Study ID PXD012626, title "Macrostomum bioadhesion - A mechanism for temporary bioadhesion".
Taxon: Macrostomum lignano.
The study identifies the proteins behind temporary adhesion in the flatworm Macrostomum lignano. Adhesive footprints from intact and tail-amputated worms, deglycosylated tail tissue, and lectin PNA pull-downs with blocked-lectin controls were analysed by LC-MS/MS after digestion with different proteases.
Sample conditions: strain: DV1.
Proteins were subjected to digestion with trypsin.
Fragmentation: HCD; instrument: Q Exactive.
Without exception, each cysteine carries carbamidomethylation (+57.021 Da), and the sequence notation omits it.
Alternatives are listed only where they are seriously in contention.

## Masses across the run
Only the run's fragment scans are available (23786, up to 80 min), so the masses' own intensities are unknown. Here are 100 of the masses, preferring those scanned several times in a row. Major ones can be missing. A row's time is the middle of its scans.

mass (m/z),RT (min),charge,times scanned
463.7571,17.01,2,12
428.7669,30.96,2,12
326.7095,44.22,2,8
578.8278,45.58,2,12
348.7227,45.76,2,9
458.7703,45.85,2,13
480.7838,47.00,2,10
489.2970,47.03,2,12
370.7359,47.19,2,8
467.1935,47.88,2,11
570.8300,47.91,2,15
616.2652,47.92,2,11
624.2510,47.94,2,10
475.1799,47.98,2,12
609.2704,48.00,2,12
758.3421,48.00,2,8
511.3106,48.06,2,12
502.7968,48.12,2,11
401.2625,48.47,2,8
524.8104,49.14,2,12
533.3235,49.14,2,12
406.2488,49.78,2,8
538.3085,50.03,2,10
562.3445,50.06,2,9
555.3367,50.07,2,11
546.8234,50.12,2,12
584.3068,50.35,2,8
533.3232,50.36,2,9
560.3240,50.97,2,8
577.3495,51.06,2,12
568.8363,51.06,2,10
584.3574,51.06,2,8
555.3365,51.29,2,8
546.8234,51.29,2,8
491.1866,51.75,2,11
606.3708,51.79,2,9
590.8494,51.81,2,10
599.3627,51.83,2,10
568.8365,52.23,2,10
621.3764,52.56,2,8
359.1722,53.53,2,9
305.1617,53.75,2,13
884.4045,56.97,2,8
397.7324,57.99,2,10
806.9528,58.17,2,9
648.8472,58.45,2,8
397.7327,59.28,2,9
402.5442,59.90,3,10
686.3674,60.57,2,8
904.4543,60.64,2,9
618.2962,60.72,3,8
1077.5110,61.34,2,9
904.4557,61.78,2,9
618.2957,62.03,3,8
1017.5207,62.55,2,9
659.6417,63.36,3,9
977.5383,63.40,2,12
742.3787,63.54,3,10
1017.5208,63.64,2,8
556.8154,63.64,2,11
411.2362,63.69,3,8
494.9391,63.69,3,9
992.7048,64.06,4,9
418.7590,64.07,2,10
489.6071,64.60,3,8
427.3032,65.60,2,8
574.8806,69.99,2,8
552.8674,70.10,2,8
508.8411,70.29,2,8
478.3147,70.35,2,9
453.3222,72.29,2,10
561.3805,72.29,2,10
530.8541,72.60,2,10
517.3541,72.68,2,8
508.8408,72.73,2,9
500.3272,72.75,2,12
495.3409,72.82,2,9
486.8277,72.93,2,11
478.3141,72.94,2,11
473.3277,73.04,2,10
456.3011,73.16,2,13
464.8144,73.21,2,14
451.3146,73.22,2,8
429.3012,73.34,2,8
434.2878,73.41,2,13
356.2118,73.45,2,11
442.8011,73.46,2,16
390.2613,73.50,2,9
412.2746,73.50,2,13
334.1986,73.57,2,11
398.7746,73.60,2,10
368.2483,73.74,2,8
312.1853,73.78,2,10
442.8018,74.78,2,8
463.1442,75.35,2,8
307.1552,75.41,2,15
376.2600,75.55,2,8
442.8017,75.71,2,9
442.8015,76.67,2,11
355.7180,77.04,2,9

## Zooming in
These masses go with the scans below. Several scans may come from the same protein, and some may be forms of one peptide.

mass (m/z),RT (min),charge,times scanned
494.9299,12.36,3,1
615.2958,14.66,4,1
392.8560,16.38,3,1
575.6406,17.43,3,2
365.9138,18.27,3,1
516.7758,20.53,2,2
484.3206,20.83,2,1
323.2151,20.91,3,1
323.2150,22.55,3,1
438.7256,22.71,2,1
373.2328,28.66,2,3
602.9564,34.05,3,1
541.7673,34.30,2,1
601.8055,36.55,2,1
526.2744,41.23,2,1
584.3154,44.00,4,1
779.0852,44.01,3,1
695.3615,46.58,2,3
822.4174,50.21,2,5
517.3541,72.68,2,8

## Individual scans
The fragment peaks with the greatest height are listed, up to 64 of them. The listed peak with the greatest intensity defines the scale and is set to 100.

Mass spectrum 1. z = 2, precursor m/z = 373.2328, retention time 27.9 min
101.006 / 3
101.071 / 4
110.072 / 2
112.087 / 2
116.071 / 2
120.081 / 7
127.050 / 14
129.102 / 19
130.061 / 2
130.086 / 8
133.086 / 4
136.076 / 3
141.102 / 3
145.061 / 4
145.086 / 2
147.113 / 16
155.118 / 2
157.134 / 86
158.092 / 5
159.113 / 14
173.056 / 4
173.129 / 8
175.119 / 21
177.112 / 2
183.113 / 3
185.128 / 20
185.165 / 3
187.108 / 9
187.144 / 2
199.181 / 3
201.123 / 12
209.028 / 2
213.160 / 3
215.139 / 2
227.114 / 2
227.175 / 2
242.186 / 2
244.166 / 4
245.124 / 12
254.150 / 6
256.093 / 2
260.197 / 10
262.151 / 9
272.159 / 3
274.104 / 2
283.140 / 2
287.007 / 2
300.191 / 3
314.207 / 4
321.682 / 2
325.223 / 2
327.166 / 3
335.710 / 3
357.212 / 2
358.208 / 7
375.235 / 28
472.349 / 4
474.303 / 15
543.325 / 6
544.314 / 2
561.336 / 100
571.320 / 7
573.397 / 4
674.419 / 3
Proposed sequence: ALSVISR
Estimated probability: 95%
Assigned peaks: 112.087 is immonium R-NH3, 157.134 is a2, 158.092 is y1-NH3, 159.113 is internal SV-CO, 173.129 is internal LS-CO, 175.119 is y1, 183.113 is internal LS-H2O, 185.128 is b2, 185.165 is internal VI-CO, 187.108 is internal SV, 201.123 is internal LS, 213.160 is internal VI, 244.166 is a3, 245.124 is y2-NH3, 254.150 is b3-H2O, 262.151 is y2, 272.159 is b3, 300.191 is internal LSV, 358.208 is y3-NH3, 375.235 is y3, 474.303 is y4, 543.325 is y5-H2O, 544.314 is y5-NH3, 561.336 is y5, 674.419 is y6

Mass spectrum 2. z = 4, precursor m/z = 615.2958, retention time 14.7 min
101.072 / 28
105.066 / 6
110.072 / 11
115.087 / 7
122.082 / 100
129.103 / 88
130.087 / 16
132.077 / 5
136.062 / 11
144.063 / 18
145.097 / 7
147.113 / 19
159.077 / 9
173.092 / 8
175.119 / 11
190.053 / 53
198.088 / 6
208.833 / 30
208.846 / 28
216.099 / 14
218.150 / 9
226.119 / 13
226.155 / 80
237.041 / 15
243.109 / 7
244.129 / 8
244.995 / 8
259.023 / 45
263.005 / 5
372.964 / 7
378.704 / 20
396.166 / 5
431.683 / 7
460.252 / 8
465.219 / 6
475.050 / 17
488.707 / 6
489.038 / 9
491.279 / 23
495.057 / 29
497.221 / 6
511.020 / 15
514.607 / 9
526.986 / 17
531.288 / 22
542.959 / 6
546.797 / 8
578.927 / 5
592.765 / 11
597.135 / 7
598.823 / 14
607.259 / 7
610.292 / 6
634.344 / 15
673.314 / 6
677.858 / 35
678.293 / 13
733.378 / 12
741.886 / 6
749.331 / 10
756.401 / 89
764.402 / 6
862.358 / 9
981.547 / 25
Proposed sequence: [+42.0106]-M[+15.9949]DKDKDANQSASQPKPQAGGQAK
Estimated probability: 99%
Assigned peaks: 101.072 is immonium Q, 129.103 is y1-H2O, 130.087 is y1-NH3, 147.113 is y1, 190.053 is b1, 218.150 is y2, 243.109 is internal GGQ, 378.704 is y8++, 396.166 is b6++, 431.683 is b7++, 460.252 is y5, 488.707 is b8++, 491.279 is y10++, 531.288 is y6, 546.797 is y11-NH3++, 598.823 is y12++, 634.344 is y13++, 677.858 is y14++, 733.378 is y15-NH3++, 741.886 is y15++, 756.401 is y8, 862.358 is b7, 981.547 is y10

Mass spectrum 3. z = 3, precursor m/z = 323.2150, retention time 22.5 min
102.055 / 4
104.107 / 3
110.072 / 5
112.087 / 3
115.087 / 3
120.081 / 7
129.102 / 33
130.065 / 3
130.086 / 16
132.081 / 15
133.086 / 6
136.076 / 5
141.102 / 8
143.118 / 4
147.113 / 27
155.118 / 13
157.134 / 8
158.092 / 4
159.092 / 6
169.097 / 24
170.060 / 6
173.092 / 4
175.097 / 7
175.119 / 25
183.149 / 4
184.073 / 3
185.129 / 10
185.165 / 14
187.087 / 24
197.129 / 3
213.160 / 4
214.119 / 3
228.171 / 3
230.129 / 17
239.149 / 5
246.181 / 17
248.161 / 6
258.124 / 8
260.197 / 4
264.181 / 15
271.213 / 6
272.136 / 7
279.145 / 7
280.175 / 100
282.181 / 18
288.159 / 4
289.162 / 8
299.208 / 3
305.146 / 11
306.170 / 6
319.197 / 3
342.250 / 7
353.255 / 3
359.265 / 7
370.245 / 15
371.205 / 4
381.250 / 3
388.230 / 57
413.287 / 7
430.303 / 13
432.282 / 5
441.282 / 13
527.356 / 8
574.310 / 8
Proposed sequence: KVAAAPAIVK
Estimated probability: 99%
Assigned peaks: 129.102 is y1-H2O, 130.086 is y1-NH3, 141.102 is b3-H2O++, 147.113 is y1, 214.119 is internal AAA, 228.171 is b2, 246.181 is y2, 264.181 is y5++, 271.213 is a3, 282.181 is b3-NH3, 299.208 is b3, 342.250 is a4, 359.265 is y3, 370.245 is b4, 381.250 is internal PAIV, 413.287 is a5, 430.303 is y4, 441.282 is b5, 527.356 is y5

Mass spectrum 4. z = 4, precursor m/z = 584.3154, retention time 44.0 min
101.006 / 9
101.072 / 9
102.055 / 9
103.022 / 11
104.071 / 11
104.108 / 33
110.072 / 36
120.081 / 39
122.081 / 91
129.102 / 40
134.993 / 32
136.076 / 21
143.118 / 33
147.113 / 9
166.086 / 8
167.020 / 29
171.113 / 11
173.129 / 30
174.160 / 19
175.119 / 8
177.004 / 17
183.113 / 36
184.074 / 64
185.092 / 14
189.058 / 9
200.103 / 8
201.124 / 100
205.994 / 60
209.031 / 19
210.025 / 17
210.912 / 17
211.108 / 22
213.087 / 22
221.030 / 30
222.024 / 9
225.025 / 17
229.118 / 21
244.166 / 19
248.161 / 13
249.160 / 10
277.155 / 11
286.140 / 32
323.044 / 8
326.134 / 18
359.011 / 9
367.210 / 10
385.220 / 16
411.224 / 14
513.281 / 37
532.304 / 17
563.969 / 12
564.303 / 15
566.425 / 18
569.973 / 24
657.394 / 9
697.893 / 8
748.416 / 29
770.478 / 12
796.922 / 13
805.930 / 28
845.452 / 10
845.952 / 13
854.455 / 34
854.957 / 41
Proposed sequence: EVDIGIPDTAGREEILQIHTK
Estimated probability: 90%
Assigned peaks: 101.072 is immonium Q, 102.055 is a1, 110.072 is immonium H, 129.102 is y1-H2O, 147.113 is y1, 201.124 is a2, 211.108 is b2-H2O, 229.118 is b2, 248.161 is y2, 286.140 is internal DIG, 326.134 is b3-H2O, 367.210 is y3-H2O, 385.220 is y3, 569.973 is y15+++, 697.893 is y12++, 748.416 is y13++, 796.922 is y14-H2O++, 805.930 is y14++, 845.452 is y15-H2O++, 845.952 is y15-H2O++ isotope, 854.455 is y15++, 854.957 is y15++ isotope

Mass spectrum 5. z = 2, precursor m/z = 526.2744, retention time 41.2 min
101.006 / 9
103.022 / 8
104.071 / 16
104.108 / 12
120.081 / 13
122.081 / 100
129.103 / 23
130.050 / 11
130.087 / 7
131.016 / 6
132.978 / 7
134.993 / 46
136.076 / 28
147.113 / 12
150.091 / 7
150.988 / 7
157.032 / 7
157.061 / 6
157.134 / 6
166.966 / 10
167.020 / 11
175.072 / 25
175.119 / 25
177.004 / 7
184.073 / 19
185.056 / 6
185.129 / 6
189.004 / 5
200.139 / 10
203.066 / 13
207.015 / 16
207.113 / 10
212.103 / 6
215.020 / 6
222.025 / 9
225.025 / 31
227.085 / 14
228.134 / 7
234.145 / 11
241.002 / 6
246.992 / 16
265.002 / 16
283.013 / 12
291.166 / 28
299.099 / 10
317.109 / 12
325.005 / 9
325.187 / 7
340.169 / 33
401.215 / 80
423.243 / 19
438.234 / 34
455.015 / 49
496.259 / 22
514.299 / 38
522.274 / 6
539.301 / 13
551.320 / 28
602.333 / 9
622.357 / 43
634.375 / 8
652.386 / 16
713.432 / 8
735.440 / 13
Proposed sequence: DSNLALFGSK
Estimated probability: 99%
Assigned peaks: 120.081 is immonium F, 129.103 is y1-H2O, 130.087 is y1-NH3, 147.113 is y1, 175.072 is a2, 185.056 is b2-H2O, 203.066 is b2, 234.145 is y2, 291.166 is y3, 299.099 is b3-H2O, 317.109 is b3, 438.234 is y4, 551.320 is y5, 622.357 is y6, 735.440 is y7

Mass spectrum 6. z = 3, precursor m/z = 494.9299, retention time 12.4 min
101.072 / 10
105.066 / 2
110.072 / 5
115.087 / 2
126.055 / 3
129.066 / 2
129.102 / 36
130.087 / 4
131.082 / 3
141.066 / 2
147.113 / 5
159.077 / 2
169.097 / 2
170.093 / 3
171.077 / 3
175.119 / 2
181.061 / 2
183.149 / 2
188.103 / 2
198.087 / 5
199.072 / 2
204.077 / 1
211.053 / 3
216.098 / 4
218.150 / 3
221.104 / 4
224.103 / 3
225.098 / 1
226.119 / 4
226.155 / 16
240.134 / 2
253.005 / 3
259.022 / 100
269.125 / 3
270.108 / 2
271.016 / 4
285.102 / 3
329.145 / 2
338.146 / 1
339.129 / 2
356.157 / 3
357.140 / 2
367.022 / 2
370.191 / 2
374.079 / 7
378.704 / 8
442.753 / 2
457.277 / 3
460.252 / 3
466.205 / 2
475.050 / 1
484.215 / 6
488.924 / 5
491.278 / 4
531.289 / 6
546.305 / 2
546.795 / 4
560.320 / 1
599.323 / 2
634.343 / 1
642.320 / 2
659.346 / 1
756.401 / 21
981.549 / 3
Relative to scan 2, the neutral mass is about 975.39 Da lighter. The peaks in common include that scan's y2, y5, y6, y8, y8++, y10, y10++ and y13++.
Proposed sequence: QSASQPKPQAGGQAK
Estimated probability: 99%
Assigned peaks: 101.072 is a1, 129.102 is y1-H2O, 130.087 is y1-NH3, 147.113 is y1, 188.103 is a2, 198.087 is b2-H2O, 199.072 is b2-NH3, 216.098 is b2, 218.150 is y2, 269.125 is b3-H2O, 270.108 is b3-NH3, 356.157 is b4-H2O, 357.140 is b4-NH3, 370.191 is y8-NH3++, 378.704 is y8++, 442.753 is y9++, 460.252 is y5, 484.215 is b5-H2O, 488.924 is p-H2O+++, 491.278 is y10++, 531.289 is y6, 546.795 is y11-NH3++, 634.343 is y13++, 642.320 is y7-NH3, 659.346 is y7, 756.401 is y8, 981.549 is y10

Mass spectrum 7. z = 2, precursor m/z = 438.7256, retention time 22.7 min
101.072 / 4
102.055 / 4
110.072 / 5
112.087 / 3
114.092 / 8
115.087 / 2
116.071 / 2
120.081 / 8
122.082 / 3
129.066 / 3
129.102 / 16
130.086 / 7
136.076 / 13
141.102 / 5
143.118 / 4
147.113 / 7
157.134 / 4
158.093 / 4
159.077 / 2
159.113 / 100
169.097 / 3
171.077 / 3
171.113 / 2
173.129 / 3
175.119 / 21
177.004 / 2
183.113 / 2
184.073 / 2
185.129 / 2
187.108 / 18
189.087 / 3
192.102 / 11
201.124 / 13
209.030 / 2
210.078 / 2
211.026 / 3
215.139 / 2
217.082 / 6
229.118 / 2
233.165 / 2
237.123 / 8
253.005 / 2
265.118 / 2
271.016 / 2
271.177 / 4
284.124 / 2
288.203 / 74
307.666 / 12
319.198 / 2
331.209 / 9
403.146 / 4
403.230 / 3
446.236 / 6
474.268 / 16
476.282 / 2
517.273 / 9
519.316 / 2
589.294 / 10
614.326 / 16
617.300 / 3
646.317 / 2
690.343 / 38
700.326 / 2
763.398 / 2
Proposed sequence: SVTDADIR
Estimated probability: 95%
Assigned peaks: 112.087 is immonium R-NH3, 158.093 is y1-NH3, 159.113 is a2, 169.097 is b2-H2O, 173.129 is internal VT-CO, 175.119 is y1, 183.113 is internal VT-H2O, 187.108 is b2, 189.087 is internal TD-CO, 201.124 is internal VT, 217.082 is internal TD, 229.118 is internal DI, 271.177 is y2-NH3, 288.203 is y2, 403.146 is internal TDAD, 403.230 is y3, 474.268 is y4, 589.294 is y5, 690.343 is y6

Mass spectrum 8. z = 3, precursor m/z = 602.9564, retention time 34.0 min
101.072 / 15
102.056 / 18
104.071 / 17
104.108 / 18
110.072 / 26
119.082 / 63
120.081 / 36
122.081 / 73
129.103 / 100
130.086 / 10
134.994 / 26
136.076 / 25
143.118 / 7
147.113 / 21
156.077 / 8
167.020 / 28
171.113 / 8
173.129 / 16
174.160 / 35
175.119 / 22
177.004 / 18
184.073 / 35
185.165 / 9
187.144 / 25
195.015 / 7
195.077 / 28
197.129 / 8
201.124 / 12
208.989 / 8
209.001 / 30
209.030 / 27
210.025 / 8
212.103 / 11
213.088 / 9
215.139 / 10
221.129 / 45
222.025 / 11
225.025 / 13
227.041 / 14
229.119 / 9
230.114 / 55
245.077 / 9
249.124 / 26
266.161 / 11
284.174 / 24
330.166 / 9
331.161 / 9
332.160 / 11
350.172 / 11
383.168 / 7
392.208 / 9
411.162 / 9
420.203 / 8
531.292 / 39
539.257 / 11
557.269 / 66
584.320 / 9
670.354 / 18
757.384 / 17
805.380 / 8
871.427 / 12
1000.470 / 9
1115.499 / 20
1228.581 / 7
Proposed sequence: TQTFTLDENSIGSEHK
Estimated probability: 99%
Assigned peaks: 101.072 is immonium Q, 102.056 is immonium E, 110.072 is immonium H, 120.081 is immonium F, 129.103 is y1-H2O, 130.086 is y1-NH3, 147.113 is y1, 212.103 is b2-H2O, 213.088 is b2-NH3, 230.114 is b2, 266.161 is y2-H2O, 284.174 is y2, 330.166 is internal TLD, 331.161 is b3, 332.160 is internal TFT-H2O, 350.172 is internal TFT, 411.162 is internal GSEH, 539.257 is y5-H2O, 557.269 is y5, 670.354 is y6, 757.384 is y7, 871.427 is y8, 1000.470 is y9, 1115.499 is y10, 1228.581 is y11

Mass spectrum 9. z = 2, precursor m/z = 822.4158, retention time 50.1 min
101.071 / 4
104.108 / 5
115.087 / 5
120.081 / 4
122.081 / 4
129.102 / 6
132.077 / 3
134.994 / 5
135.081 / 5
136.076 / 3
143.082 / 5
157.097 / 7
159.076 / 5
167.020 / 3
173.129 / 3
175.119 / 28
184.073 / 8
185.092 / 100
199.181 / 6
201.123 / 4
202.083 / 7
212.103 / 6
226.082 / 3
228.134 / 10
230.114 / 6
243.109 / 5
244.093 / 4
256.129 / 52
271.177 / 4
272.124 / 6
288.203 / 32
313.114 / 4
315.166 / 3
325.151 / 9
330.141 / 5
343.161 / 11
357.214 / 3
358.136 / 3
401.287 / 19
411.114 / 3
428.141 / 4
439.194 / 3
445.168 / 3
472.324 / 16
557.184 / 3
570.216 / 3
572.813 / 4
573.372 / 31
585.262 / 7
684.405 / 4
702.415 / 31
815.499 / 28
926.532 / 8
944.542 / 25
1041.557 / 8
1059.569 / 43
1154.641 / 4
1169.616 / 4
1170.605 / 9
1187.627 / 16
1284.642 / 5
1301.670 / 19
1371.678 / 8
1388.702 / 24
Proposed sequence: [+42.0106]-AAASNQDELETAILR
Estimated probability: 99%
Assigned peaks: 101.071 is immonium Q, 115.087 is internal AA-CO, 143.082 is internal AA, 157.097 is a2, 159.076 is internal AS, 175.119 is y1, 184.073 is internal SN-H2O, 185.092 is b2, 202.083 is internal SN, 212.103 is internal AAS-H2O, 228.134 is a3, 230.114 is internal AAS, 243.109 is internal NQ, 244.093 is internal QD, 256.129 is b3, 271.177 is y2-NH3, 288.203 is y2, 315.166 is a4, 325.151 is b4-H2O, 330.141 is internal SNQ, 343.161 is b4, 358.136 is internal NQD, 401.287 is y3, 439.194 is b5-H2O, 445.168 is internal SNQD, 472.324 is y4, 573.372 is y5, 585.262 is b6, 684.405 is y6-H2O, 702.415 is y6, 815.499 is y7, 926.532 is y8-H2O, 944.542 is y8, 1041.557 is y9-H2O, 1059.569 is y9, 1169.616 is y10-H2O, 1170.605 is y10-NH3, 1187.627 is y10, 1284.642 is y11-NH3, 1301.670 is y11, 1371.678 is y12-NH3, 1388.702 is y12

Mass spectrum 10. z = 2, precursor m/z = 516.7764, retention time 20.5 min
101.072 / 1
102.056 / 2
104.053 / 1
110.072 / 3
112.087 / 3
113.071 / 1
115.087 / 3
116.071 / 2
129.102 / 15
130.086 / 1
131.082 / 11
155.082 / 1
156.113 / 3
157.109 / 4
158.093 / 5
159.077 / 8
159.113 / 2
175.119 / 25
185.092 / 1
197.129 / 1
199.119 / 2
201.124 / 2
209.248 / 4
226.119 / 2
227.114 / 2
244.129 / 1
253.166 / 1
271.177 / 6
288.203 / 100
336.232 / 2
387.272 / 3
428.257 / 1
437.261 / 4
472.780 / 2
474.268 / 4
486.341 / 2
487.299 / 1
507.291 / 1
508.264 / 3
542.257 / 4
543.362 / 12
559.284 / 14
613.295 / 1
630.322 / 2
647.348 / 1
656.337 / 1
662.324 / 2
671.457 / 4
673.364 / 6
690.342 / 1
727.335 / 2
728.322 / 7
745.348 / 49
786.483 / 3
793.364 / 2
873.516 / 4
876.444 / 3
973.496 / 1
Relative to scan 7, this peptide measures about 156.10 Da heavier. Shared peaks include scan 7's y1, y2, y4 and y6.
Proposed sequence: RSVTDADIR
Estimated probability: 99%
Assigned peaks: 112.087 is immonium R-NH3, 157.109 is y1-H2O, 158.093 is y1-NH3, 175.119 is y1, 201.124 is internal VT, 227.114 is b2-NH3, 271.177 is y2-NH3, 288.203 is y2, 474.268 is y4, 508.264 is p-NH3++, 542.257 is b5-NH3, 559.284 is b5, 613.295 is b6-NH3, 630.322 is b6, 690.342 is y6, 727.335 is b7-H2O, 728.322 is b7-NH3, 745.348 is b7, 876.444 is y8
Probably co-isolated: SASDKGVLVR [z=2] - 159.077 is b2, 387.272 is y3, 486.341 is y4, 543.362 is y5, 671.457 is y6, 786.483 is y7, 873.516 is y8

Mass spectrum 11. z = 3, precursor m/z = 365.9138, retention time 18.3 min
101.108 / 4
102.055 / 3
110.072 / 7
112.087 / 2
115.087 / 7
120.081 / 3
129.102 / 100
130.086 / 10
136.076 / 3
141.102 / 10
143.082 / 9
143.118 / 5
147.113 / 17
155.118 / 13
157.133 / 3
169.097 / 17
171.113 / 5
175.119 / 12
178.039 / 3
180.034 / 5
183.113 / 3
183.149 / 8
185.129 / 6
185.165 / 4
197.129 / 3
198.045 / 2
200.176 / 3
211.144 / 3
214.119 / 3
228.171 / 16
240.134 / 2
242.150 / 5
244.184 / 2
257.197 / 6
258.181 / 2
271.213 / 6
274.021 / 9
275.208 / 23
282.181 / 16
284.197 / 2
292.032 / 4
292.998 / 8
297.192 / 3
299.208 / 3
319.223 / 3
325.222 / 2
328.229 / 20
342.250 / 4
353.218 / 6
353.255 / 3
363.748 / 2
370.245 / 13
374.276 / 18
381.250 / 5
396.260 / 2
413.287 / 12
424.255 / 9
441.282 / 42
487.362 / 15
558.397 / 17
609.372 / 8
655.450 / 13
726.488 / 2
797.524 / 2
Compared with scan 3, the neutral mass is about 128.10 Da heavier. Shared peaks include that scan's b2, b3, b4, b5 and y1. Shifted by that mass, divided by the ion's charge: that scan's y2 to 374.276 (y3 here), y3 to 487.362 (y4 here), y4 to 558.397 (y5 here), y5 to 655.450 (y6 here), y5++ to 328.229 (y6++ here).
Proposed sequence: KVAAAPAIVKK
Estimated probability: 99%
Assigned peaks: 101.108 is a1, 115.087 is internal AA-CO, 129.102 is y1-H2O, 130.086 is y1-NH3, 141.102 is b3-H2O++, 143.082 is internal AA, 143.118 is internal VA-CO, 147.113 is y1, 157.133 is internal AI-CO, 169.097 is internal AP, 171.113 is internal VA, 185.129 is internal AI, 200.176 is a2, 211.144 is b2-NH3, 214.119 is internal AAA, 228.171 is b2, 240.134 is internal AAP, 242.150 is internal VAA, 244.184 is y4++, 257.197 is y2-H2O, 258.181 is y2-NH3, 271.213 is a3, 275.208 is y2, 282.181 is b3-NH3, 284.197 is internal AIV, 299.208 is b3, 328.229 is y6++, 342.250 is a4, 353.218 is b4-NH3, 363.748 is y7++, 370.245 is b4, 374.276 is y3, 381.250 is internal PAIV, 413.287 is a5, 424.255 is b5-NH3, 441.282 is b5, 487.362 is y4, 558.397 is y5, 609.372 is b7, 655.450 is y6, 726.488 is y7, 797.524 is y8

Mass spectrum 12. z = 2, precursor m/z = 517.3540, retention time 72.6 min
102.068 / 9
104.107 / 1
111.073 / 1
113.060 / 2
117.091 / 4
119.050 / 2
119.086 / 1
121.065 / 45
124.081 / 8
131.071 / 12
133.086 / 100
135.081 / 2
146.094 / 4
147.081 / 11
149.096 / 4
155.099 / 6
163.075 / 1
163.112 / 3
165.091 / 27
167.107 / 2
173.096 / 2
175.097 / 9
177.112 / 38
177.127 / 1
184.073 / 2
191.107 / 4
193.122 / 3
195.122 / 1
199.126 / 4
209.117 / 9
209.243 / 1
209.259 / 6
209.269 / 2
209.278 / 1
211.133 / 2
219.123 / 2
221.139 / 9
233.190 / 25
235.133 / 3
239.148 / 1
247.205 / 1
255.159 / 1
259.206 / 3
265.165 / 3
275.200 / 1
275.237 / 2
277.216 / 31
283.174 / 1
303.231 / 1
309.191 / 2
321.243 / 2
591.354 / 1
Proposed sequence: unidentified

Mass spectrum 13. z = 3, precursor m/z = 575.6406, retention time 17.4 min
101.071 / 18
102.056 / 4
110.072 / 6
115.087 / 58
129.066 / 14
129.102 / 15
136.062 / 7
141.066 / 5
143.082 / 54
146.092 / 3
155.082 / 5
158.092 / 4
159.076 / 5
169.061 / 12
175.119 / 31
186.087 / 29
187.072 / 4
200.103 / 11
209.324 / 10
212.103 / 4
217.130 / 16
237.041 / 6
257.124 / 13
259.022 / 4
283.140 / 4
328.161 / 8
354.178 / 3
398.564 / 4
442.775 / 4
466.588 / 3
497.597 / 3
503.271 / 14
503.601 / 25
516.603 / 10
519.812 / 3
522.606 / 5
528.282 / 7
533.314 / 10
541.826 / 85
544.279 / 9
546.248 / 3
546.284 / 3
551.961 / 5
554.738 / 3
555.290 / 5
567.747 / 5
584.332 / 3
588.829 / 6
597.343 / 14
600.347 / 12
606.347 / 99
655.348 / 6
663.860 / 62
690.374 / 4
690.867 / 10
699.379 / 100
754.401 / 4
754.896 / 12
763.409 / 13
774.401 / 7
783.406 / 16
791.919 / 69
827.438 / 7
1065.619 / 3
Proposed sequence: AAGQADEPTKRPNTIR
Estimated probability: 99%
Assigned peaks: 101.071 is immonium Q, 102.056 is immonium E, 115.087 is a2, 129.066 is internal AG, 143.082 is b2, 158.092 is y1-NH3, 159.076 is internal AD-CO, 175.119 is y1, 186.087 is internal GQ, 187.072 is internal AD, 200.103 is b3, 212.103 is internal PN, 257.124 is internal AGQ, 328.161 is b4, 442.775 is y7++, 528.282 is y14+++, 533.314 is y9-NH3++, 541.826 is y9++, 551.961 is y15+++, 597.343 is y10-H2O++, 600.347 is y5, 606.347 is y10++, 655.348 is y11-NH3++, 663.860 is y11++, 690.374 is y12-H2O++, 690.867 is y12-NH3++, 699.379 is y12++, 754.401 is y13-H2O++, 754.896 is y13-NH3++, 763.409 is y13++, 783.406 is y14-NH3++, 791.919 is y14++, 827.438 is y15++, 1065.619 is y9-NH3

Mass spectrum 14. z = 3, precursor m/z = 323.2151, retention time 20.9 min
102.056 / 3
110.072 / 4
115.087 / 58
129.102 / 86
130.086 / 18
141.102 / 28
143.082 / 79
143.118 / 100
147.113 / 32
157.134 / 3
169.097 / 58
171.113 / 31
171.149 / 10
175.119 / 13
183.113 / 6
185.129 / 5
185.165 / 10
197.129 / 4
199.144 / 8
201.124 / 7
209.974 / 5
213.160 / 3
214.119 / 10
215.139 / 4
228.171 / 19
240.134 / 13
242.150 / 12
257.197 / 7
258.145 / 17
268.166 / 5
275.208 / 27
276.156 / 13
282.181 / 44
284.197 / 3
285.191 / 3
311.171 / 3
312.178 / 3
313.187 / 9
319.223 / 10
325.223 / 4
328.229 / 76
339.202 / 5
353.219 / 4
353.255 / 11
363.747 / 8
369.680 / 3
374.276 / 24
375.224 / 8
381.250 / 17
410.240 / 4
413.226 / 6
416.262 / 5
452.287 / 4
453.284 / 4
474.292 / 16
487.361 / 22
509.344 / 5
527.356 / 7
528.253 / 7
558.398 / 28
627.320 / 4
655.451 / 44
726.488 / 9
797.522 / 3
Against scan 11, this peptide measures about 128.10 Da lighter. Recurring here: scan 11's y3, y4, y5, y6, y6++, y7, y7++ and y8. Moved by the same mass: scan 11's b3 to 171.113 (b2 here), b4 to 242.150 (b3 here), b5 to 313.187 (b4 here).
Proposed sequence: VAAAPAIVKK
Estimated probability: 99%
Assigned peaks: 115.087 is internal AA-CO, 129.102 is y1-H2O, 130.086 is y1-NH3, 141.102 is internal AP-CO, 143.082 is internal AA, 143.118 is a2, 147.113 is y1, 157.134 is internal AI-CO, 169.097 is internal AP, 171.113 is b2, 185.129 is internal AI, 185.165 is internal IV-CO, 213.160 is internal IV, 214.119 is internal AAA, 228.171 is internal VK, 240.134 is internal AAP, 242.150 is b3, 257.197 is y2-H2O, 275.208 is y2, 282.181 is internal PAI, 284.197 is internal AIV, 285.191 is a4, 311.171 is internal AAAP, 313.187 is b4, 328.229 is y6++, 353.219 is internal APAI, 363.747 is y7++, 374.276 is y3, 381.250 is internal PAIV, 410.240 is b5, 487.361 is y4, 509.344 is internal PAIVK, 558.398 is y5, 655.451 is y6, 726.488 is y7, 797.522 is y8

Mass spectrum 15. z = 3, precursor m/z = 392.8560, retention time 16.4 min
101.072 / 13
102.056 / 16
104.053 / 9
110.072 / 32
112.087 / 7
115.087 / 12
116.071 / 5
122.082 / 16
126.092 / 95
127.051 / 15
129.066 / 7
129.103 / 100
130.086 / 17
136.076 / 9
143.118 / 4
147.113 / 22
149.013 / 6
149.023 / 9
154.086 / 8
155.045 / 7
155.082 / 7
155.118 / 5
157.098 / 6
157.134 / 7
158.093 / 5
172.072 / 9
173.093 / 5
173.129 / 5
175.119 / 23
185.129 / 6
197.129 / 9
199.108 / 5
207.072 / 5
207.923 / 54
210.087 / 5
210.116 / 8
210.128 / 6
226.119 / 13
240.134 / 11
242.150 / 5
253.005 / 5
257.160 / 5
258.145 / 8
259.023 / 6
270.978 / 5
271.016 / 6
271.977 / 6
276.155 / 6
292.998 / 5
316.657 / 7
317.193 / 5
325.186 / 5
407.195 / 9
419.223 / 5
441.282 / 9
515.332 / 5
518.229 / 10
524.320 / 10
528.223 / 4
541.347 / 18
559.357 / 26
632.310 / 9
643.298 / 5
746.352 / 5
Proposed sequence: GNMKNPQMEK
Estimated probability: 95%
Assigned peaks: 101.072 is immonium Q, 102.056 is immonium E, 104.053 is immonium M, 129.103 is y1-H2O, 130.086 is y1-NH3, 147.113 is y1, 155.045 is b2-NH3, 172.072 is b2, 258.145 is y2-H2O, 276.155 is y2, 316.657 is y5++, 407.195 is y3, 518.229 is y4-NH3, 528.223 is b5-NH3, 632.310 is y5, 746.352 is y6

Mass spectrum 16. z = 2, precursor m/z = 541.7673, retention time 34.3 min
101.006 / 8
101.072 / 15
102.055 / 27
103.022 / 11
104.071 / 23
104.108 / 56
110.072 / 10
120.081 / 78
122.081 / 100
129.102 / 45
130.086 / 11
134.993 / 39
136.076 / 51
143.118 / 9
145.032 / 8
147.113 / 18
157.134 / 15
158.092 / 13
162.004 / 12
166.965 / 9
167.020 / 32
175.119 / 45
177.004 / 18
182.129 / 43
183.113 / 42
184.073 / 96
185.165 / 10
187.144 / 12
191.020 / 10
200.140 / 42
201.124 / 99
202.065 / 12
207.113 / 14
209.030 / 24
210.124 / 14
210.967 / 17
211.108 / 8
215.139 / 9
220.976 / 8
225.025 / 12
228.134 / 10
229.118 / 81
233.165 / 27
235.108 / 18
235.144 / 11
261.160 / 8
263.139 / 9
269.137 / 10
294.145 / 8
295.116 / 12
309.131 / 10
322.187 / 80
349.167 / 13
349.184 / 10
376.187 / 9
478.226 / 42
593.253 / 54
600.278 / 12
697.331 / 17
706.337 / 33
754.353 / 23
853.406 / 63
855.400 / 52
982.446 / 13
Proposed sequence: QVTGPYDFR
Estimated probability: 99%
Assigned peaks: 101.072 is a1, 120.081 is immonium F, 136.076 is immonium Y, 158.092 is y1-NH3, 175.119 is y1, 200.140 is a2, 210.124 is b2-H2O, 211.108 is b2-NH3, 228.134 is b2, 322.187 is y2, 349.167 is y5++, 600.278 is y4, 697.331 is y5, 754.353 is y6, 855.400 is y7
Probably co-isolated: VEFLDESSR [z=2] - 229.118 is b2, 349.184 is y3, 376.187 is b3, 478.226 is y4, 593.253 is y5, 706.337 is y6, 853.406 is y7, 982.446 is y8

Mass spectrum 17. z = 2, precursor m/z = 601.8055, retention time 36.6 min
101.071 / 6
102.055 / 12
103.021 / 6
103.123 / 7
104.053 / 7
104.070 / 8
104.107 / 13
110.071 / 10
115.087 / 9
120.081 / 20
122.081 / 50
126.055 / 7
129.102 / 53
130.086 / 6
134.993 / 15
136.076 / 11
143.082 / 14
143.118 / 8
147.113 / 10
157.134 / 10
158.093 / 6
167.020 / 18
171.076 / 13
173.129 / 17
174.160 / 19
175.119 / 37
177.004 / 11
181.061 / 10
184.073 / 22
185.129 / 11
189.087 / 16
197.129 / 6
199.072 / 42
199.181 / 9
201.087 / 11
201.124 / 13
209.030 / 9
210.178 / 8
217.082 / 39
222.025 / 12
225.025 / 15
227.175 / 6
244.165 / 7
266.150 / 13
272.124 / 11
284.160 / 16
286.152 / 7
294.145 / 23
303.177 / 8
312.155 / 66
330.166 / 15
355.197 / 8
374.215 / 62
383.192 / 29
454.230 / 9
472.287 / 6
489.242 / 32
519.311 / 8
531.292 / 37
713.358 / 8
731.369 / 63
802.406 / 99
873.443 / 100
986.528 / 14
Proposed sequence: ESIAAELDAQR
Estimated probability: 99%
Assigned peaks: 101.071 is immonium Q, 102.055 is a1, 115.087 is internal AA-CO, 143.082 is internal AA, 157.134 is internal IA-CO, 158.093 is y1-NH3, 173.129 is internal SI-CO, 175.119 is y1, 185.129 is internal IA, 189.087 is a2, 199.072 is b2-H2O, 201.087 is internal AE, 201.124 is internal SI, 217.082 is b2, 272.124 is internal AAE, 286.152 is y2-NH3, 303.177 is y2, 312.155 is b3-H2O, 330.166 is b3, 374.215 is y3, 383.192 is b4-H2O, 454.230 is b5-H2O, 489.242 is y4, 713.358 is y6-H2O, 731.369 is y6, 802.406 is y7, 873.443 is y8, 986.528 is y9

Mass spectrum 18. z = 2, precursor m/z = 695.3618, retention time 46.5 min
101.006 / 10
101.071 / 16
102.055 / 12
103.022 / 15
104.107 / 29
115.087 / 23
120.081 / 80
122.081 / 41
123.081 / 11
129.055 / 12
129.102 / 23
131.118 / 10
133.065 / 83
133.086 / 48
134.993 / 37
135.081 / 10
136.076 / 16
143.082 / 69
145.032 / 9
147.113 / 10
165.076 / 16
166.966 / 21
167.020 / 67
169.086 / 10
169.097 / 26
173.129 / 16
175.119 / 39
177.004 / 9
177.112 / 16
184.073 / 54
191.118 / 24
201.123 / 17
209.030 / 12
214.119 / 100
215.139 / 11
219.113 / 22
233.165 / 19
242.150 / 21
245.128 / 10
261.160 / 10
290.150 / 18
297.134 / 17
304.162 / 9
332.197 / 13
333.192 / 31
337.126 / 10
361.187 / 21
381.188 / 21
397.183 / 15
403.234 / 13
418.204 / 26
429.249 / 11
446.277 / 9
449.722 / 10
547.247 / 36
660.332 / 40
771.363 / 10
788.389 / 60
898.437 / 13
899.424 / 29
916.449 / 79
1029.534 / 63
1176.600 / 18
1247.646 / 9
Proposed sequence: AAAFLQQLENER
Estimated probability: 99%
Assigned peaks: 101.071 is immonium Q, 102.055 is immonium E, 115.087 is a2, 120.081 is immonium F, 143.082 is b2, 175.119 is y1, 191.118 is internal AF-CO, 214.119 is b3, 219.113 is internal AF, 233.165 is internal FL-CO, 242.150 is internal LQ, 261.160 is internal FL, 290.150 is internal AAF, 304.162 is y2, 332.197 is internal AFL, 333.192 is a4, 361.187 is b4, 403.234 is internal AAFL, 418.204 is y3, 449.722 is y7-H2O++, 547.247 is y4, 660.332 is y5, 771.363 is y6-NH3, 788.389 is y6, 898.437 is y7-H2O, 899.424 is y7-NH3, 916.449 is y7, 1029.534 is y8, 1176.600 is y9, 1247.646 is y10

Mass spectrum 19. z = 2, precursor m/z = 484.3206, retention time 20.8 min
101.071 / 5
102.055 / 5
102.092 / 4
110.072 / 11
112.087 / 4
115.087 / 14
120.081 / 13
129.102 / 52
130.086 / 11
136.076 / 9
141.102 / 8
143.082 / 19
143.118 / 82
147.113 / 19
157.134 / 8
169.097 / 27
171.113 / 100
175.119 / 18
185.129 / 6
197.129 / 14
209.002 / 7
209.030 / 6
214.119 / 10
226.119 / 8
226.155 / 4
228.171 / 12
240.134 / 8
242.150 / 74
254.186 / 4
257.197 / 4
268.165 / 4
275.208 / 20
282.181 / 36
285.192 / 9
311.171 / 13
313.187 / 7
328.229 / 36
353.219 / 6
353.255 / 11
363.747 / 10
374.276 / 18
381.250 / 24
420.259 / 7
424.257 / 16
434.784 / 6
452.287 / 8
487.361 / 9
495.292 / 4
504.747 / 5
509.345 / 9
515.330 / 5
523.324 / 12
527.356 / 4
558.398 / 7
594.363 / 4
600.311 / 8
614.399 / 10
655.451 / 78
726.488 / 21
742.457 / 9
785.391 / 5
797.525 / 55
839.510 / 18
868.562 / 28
The same neutral mass as scan 14, in a different charge state and at about the same time. The peaks in common include scan 14's y3, y4, y5, y6, y6++, y7, y7++ and y8.
Proposed sequence: VAAAPAIVKK
Estimated probability: 99%
Assigned peaks: 115.087 is internal AA-CO, 129.102 is y1-H2O, 130.086 is y1-NH3, 141.102 is internal AP-CO, 143.082 is internal AA, 143.118 is a2, 147.113 is y1, 157.134 is internal AI-CO, 169.097 is internal AP, 171.113 is b2, 185.129 is internal AI, 214.119 is internal AAA, 228.171 is internal VK, 240.134 is internal AAP, 242.150 is b3, 257.197 is y2-H2O, 275.208 is y2, 282.181 is internal PAI, 285.192 is a4, 311.171 is internal AAAP, 313.187 is b4, 328.229 is y6++, 353.219 is internal APAI, 363.747 is y7++, 374.276 is y3, 381.250 is internal PAIV, 434.784 is y9++, 487.361 is y4, 509.345 is internal PAIVK, 558.398 is y5, 594.363 is b7, 655.451 is y6, 726.488 is y7, 797.525 is y8, 868.562 is y9

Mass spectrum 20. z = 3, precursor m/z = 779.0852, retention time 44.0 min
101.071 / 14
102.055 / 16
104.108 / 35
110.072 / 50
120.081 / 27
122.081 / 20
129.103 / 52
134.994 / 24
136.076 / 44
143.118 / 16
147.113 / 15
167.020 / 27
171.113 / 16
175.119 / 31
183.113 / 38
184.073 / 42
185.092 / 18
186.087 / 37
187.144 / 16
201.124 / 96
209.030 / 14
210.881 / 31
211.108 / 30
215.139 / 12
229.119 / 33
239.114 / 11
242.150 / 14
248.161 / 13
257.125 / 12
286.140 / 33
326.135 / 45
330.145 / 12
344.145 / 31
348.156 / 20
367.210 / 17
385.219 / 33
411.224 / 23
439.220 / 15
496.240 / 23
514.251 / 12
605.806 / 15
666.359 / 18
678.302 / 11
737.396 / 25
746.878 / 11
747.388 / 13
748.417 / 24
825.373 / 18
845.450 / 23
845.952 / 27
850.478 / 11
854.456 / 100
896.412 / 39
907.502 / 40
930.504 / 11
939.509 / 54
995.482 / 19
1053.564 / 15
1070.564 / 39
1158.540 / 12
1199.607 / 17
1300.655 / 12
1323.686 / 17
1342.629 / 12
Proposed sequence: EVDIGIPDTAGREEILQIHTK via the M+1 peak
Estimated probability: 90%
Assigned peaks: 101.071 is immonium Q, 102.055 is a1, 110.072 is immonium H, 129.103 is y1-H2O, 143.118 is internal IG-CO, 147.113 is y1, 171.113 is internal IG, 201.124 is a2, 211.108 is b2-H2O, 229.119 is b2, 239.114 is internal HT, 242.150 is internal LQ, 248.161 is y2, 286.140 is internal DIG, 326.135 is b3-H2O, 344.145 is b3, 367.210 is y3-H2O, 385.219 is y3, 439.220 is b4-H2O, 496.240 is b5-H2O, 514.251 is b5, 748.417 is y13++, 845.450 is y15-H2O++, 845.952 is y15-H2O++ isotope, 854.456 is y15++, 930.504 is y17-H2O++, 939.509 is y17++, 1053.564 is y19++

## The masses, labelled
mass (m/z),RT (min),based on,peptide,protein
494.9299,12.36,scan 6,QSASQPKPQAGGQAK,Uncharacterized protein (A0A267H8A4)
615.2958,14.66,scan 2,[+42.0106]-M[+15.9949]DKDKDANQSASQPKPQAGGQAK,Uncharacterized protein (A0A267H8A4)
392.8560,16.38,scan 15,GNMKNPQMEK,Uncharacterized protein (A0A267DN73)
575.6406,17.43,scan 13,AAGQADEPTKRPNTIR,60S ribosomal protein L7a (A0A267FBS2)
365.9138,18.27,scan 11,KVAAAPAIVKK,60S ribosomal protein L7a (A0A267FBS2)
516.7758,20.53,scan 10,RSVTDADIR,Uncharacterized protein (A0A267GA04)
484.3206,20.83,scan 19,VAAAPAIVKK,60S ribosomal protein L7a (A0A267FBS2)
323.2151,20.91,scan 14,VAAAPAIVKK,60S ribosomal protein L7a (A0A267FBS2)
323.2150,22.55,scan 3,KVAAAPAIVK,60S ribosomal protein L7a (A0A267FBS2)
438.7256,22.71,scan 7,SVTDADIR,Uncharacterized protein (A0A267GA04)
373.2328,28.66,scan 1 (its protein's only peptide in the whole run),ALSVISR,UPAR/Ly6 domain-containing protein (A0A1I8JGU1) (rests on one peptide)
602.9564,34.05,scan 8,TQTFTLDENSIGSEHK,Uncharacterized protein (A0A267DN73)
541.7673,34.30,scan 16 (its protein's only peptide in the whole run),QVTGPYDFR,Uncharacterized protein (A0A267FUZ5) (rests on one peptide)
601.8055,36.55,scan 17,ESIAAELDAQR,a variant or close relative of Uncharacterized protein (A0A267GA04)
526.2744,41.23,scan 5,DSNLALFGSK,Uncharacterized protein (A0A267DN73)
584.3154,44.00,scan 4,EVDIGIPDTAGREEILQIHTK,Uncharacterized protein (A0A267GA04)
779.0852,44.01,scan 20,EVDIGIPDTAGREEILQIHTK via the M+1 peak,Uncharacterized protein (A0A267GA04)
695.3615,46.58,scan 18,AAAFLQQLENER,Uncharacterized protein (A0A267DN73)
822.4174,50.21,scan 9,[+42.0106]-AAASNQDELETAILR,Uncharacterized protein (A0A267GA04)
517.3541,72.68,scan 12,"likely a PEG-type polymer or detergent, one of a series 44.026 Da apart in neutral mass",-

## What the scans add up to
- Scans 2 and 6: 2 peptides of Uncharacterized protein (BOX15_Mlig014947g1, A0A267H8A4). These scans cover residues 1-23 of its 65 residues.
- Scans 3, 11, 13, 14 and 19: 4 peptides of 60S ribosomal protein L7a (BOX15_Mlig021648g1, A0A267FBS2). These scans cover residues 15-25 and 126-141 of its 270 residues.
- Scans 4, 7, 9, 10, 17 and 20: 5 peptides of Uncharacterized protein (BOX15_Mlig026283g2, A0A267GA04) or of its close relatives.
- Scans 5, 8, 15 and 18: 4 peptides of Uncharacterized protein (BOX15_Mlig019412g3, A0A267DN73). These scans cover residues 11-20, 219-230, 234-249 and 355-364 of its 367 residues.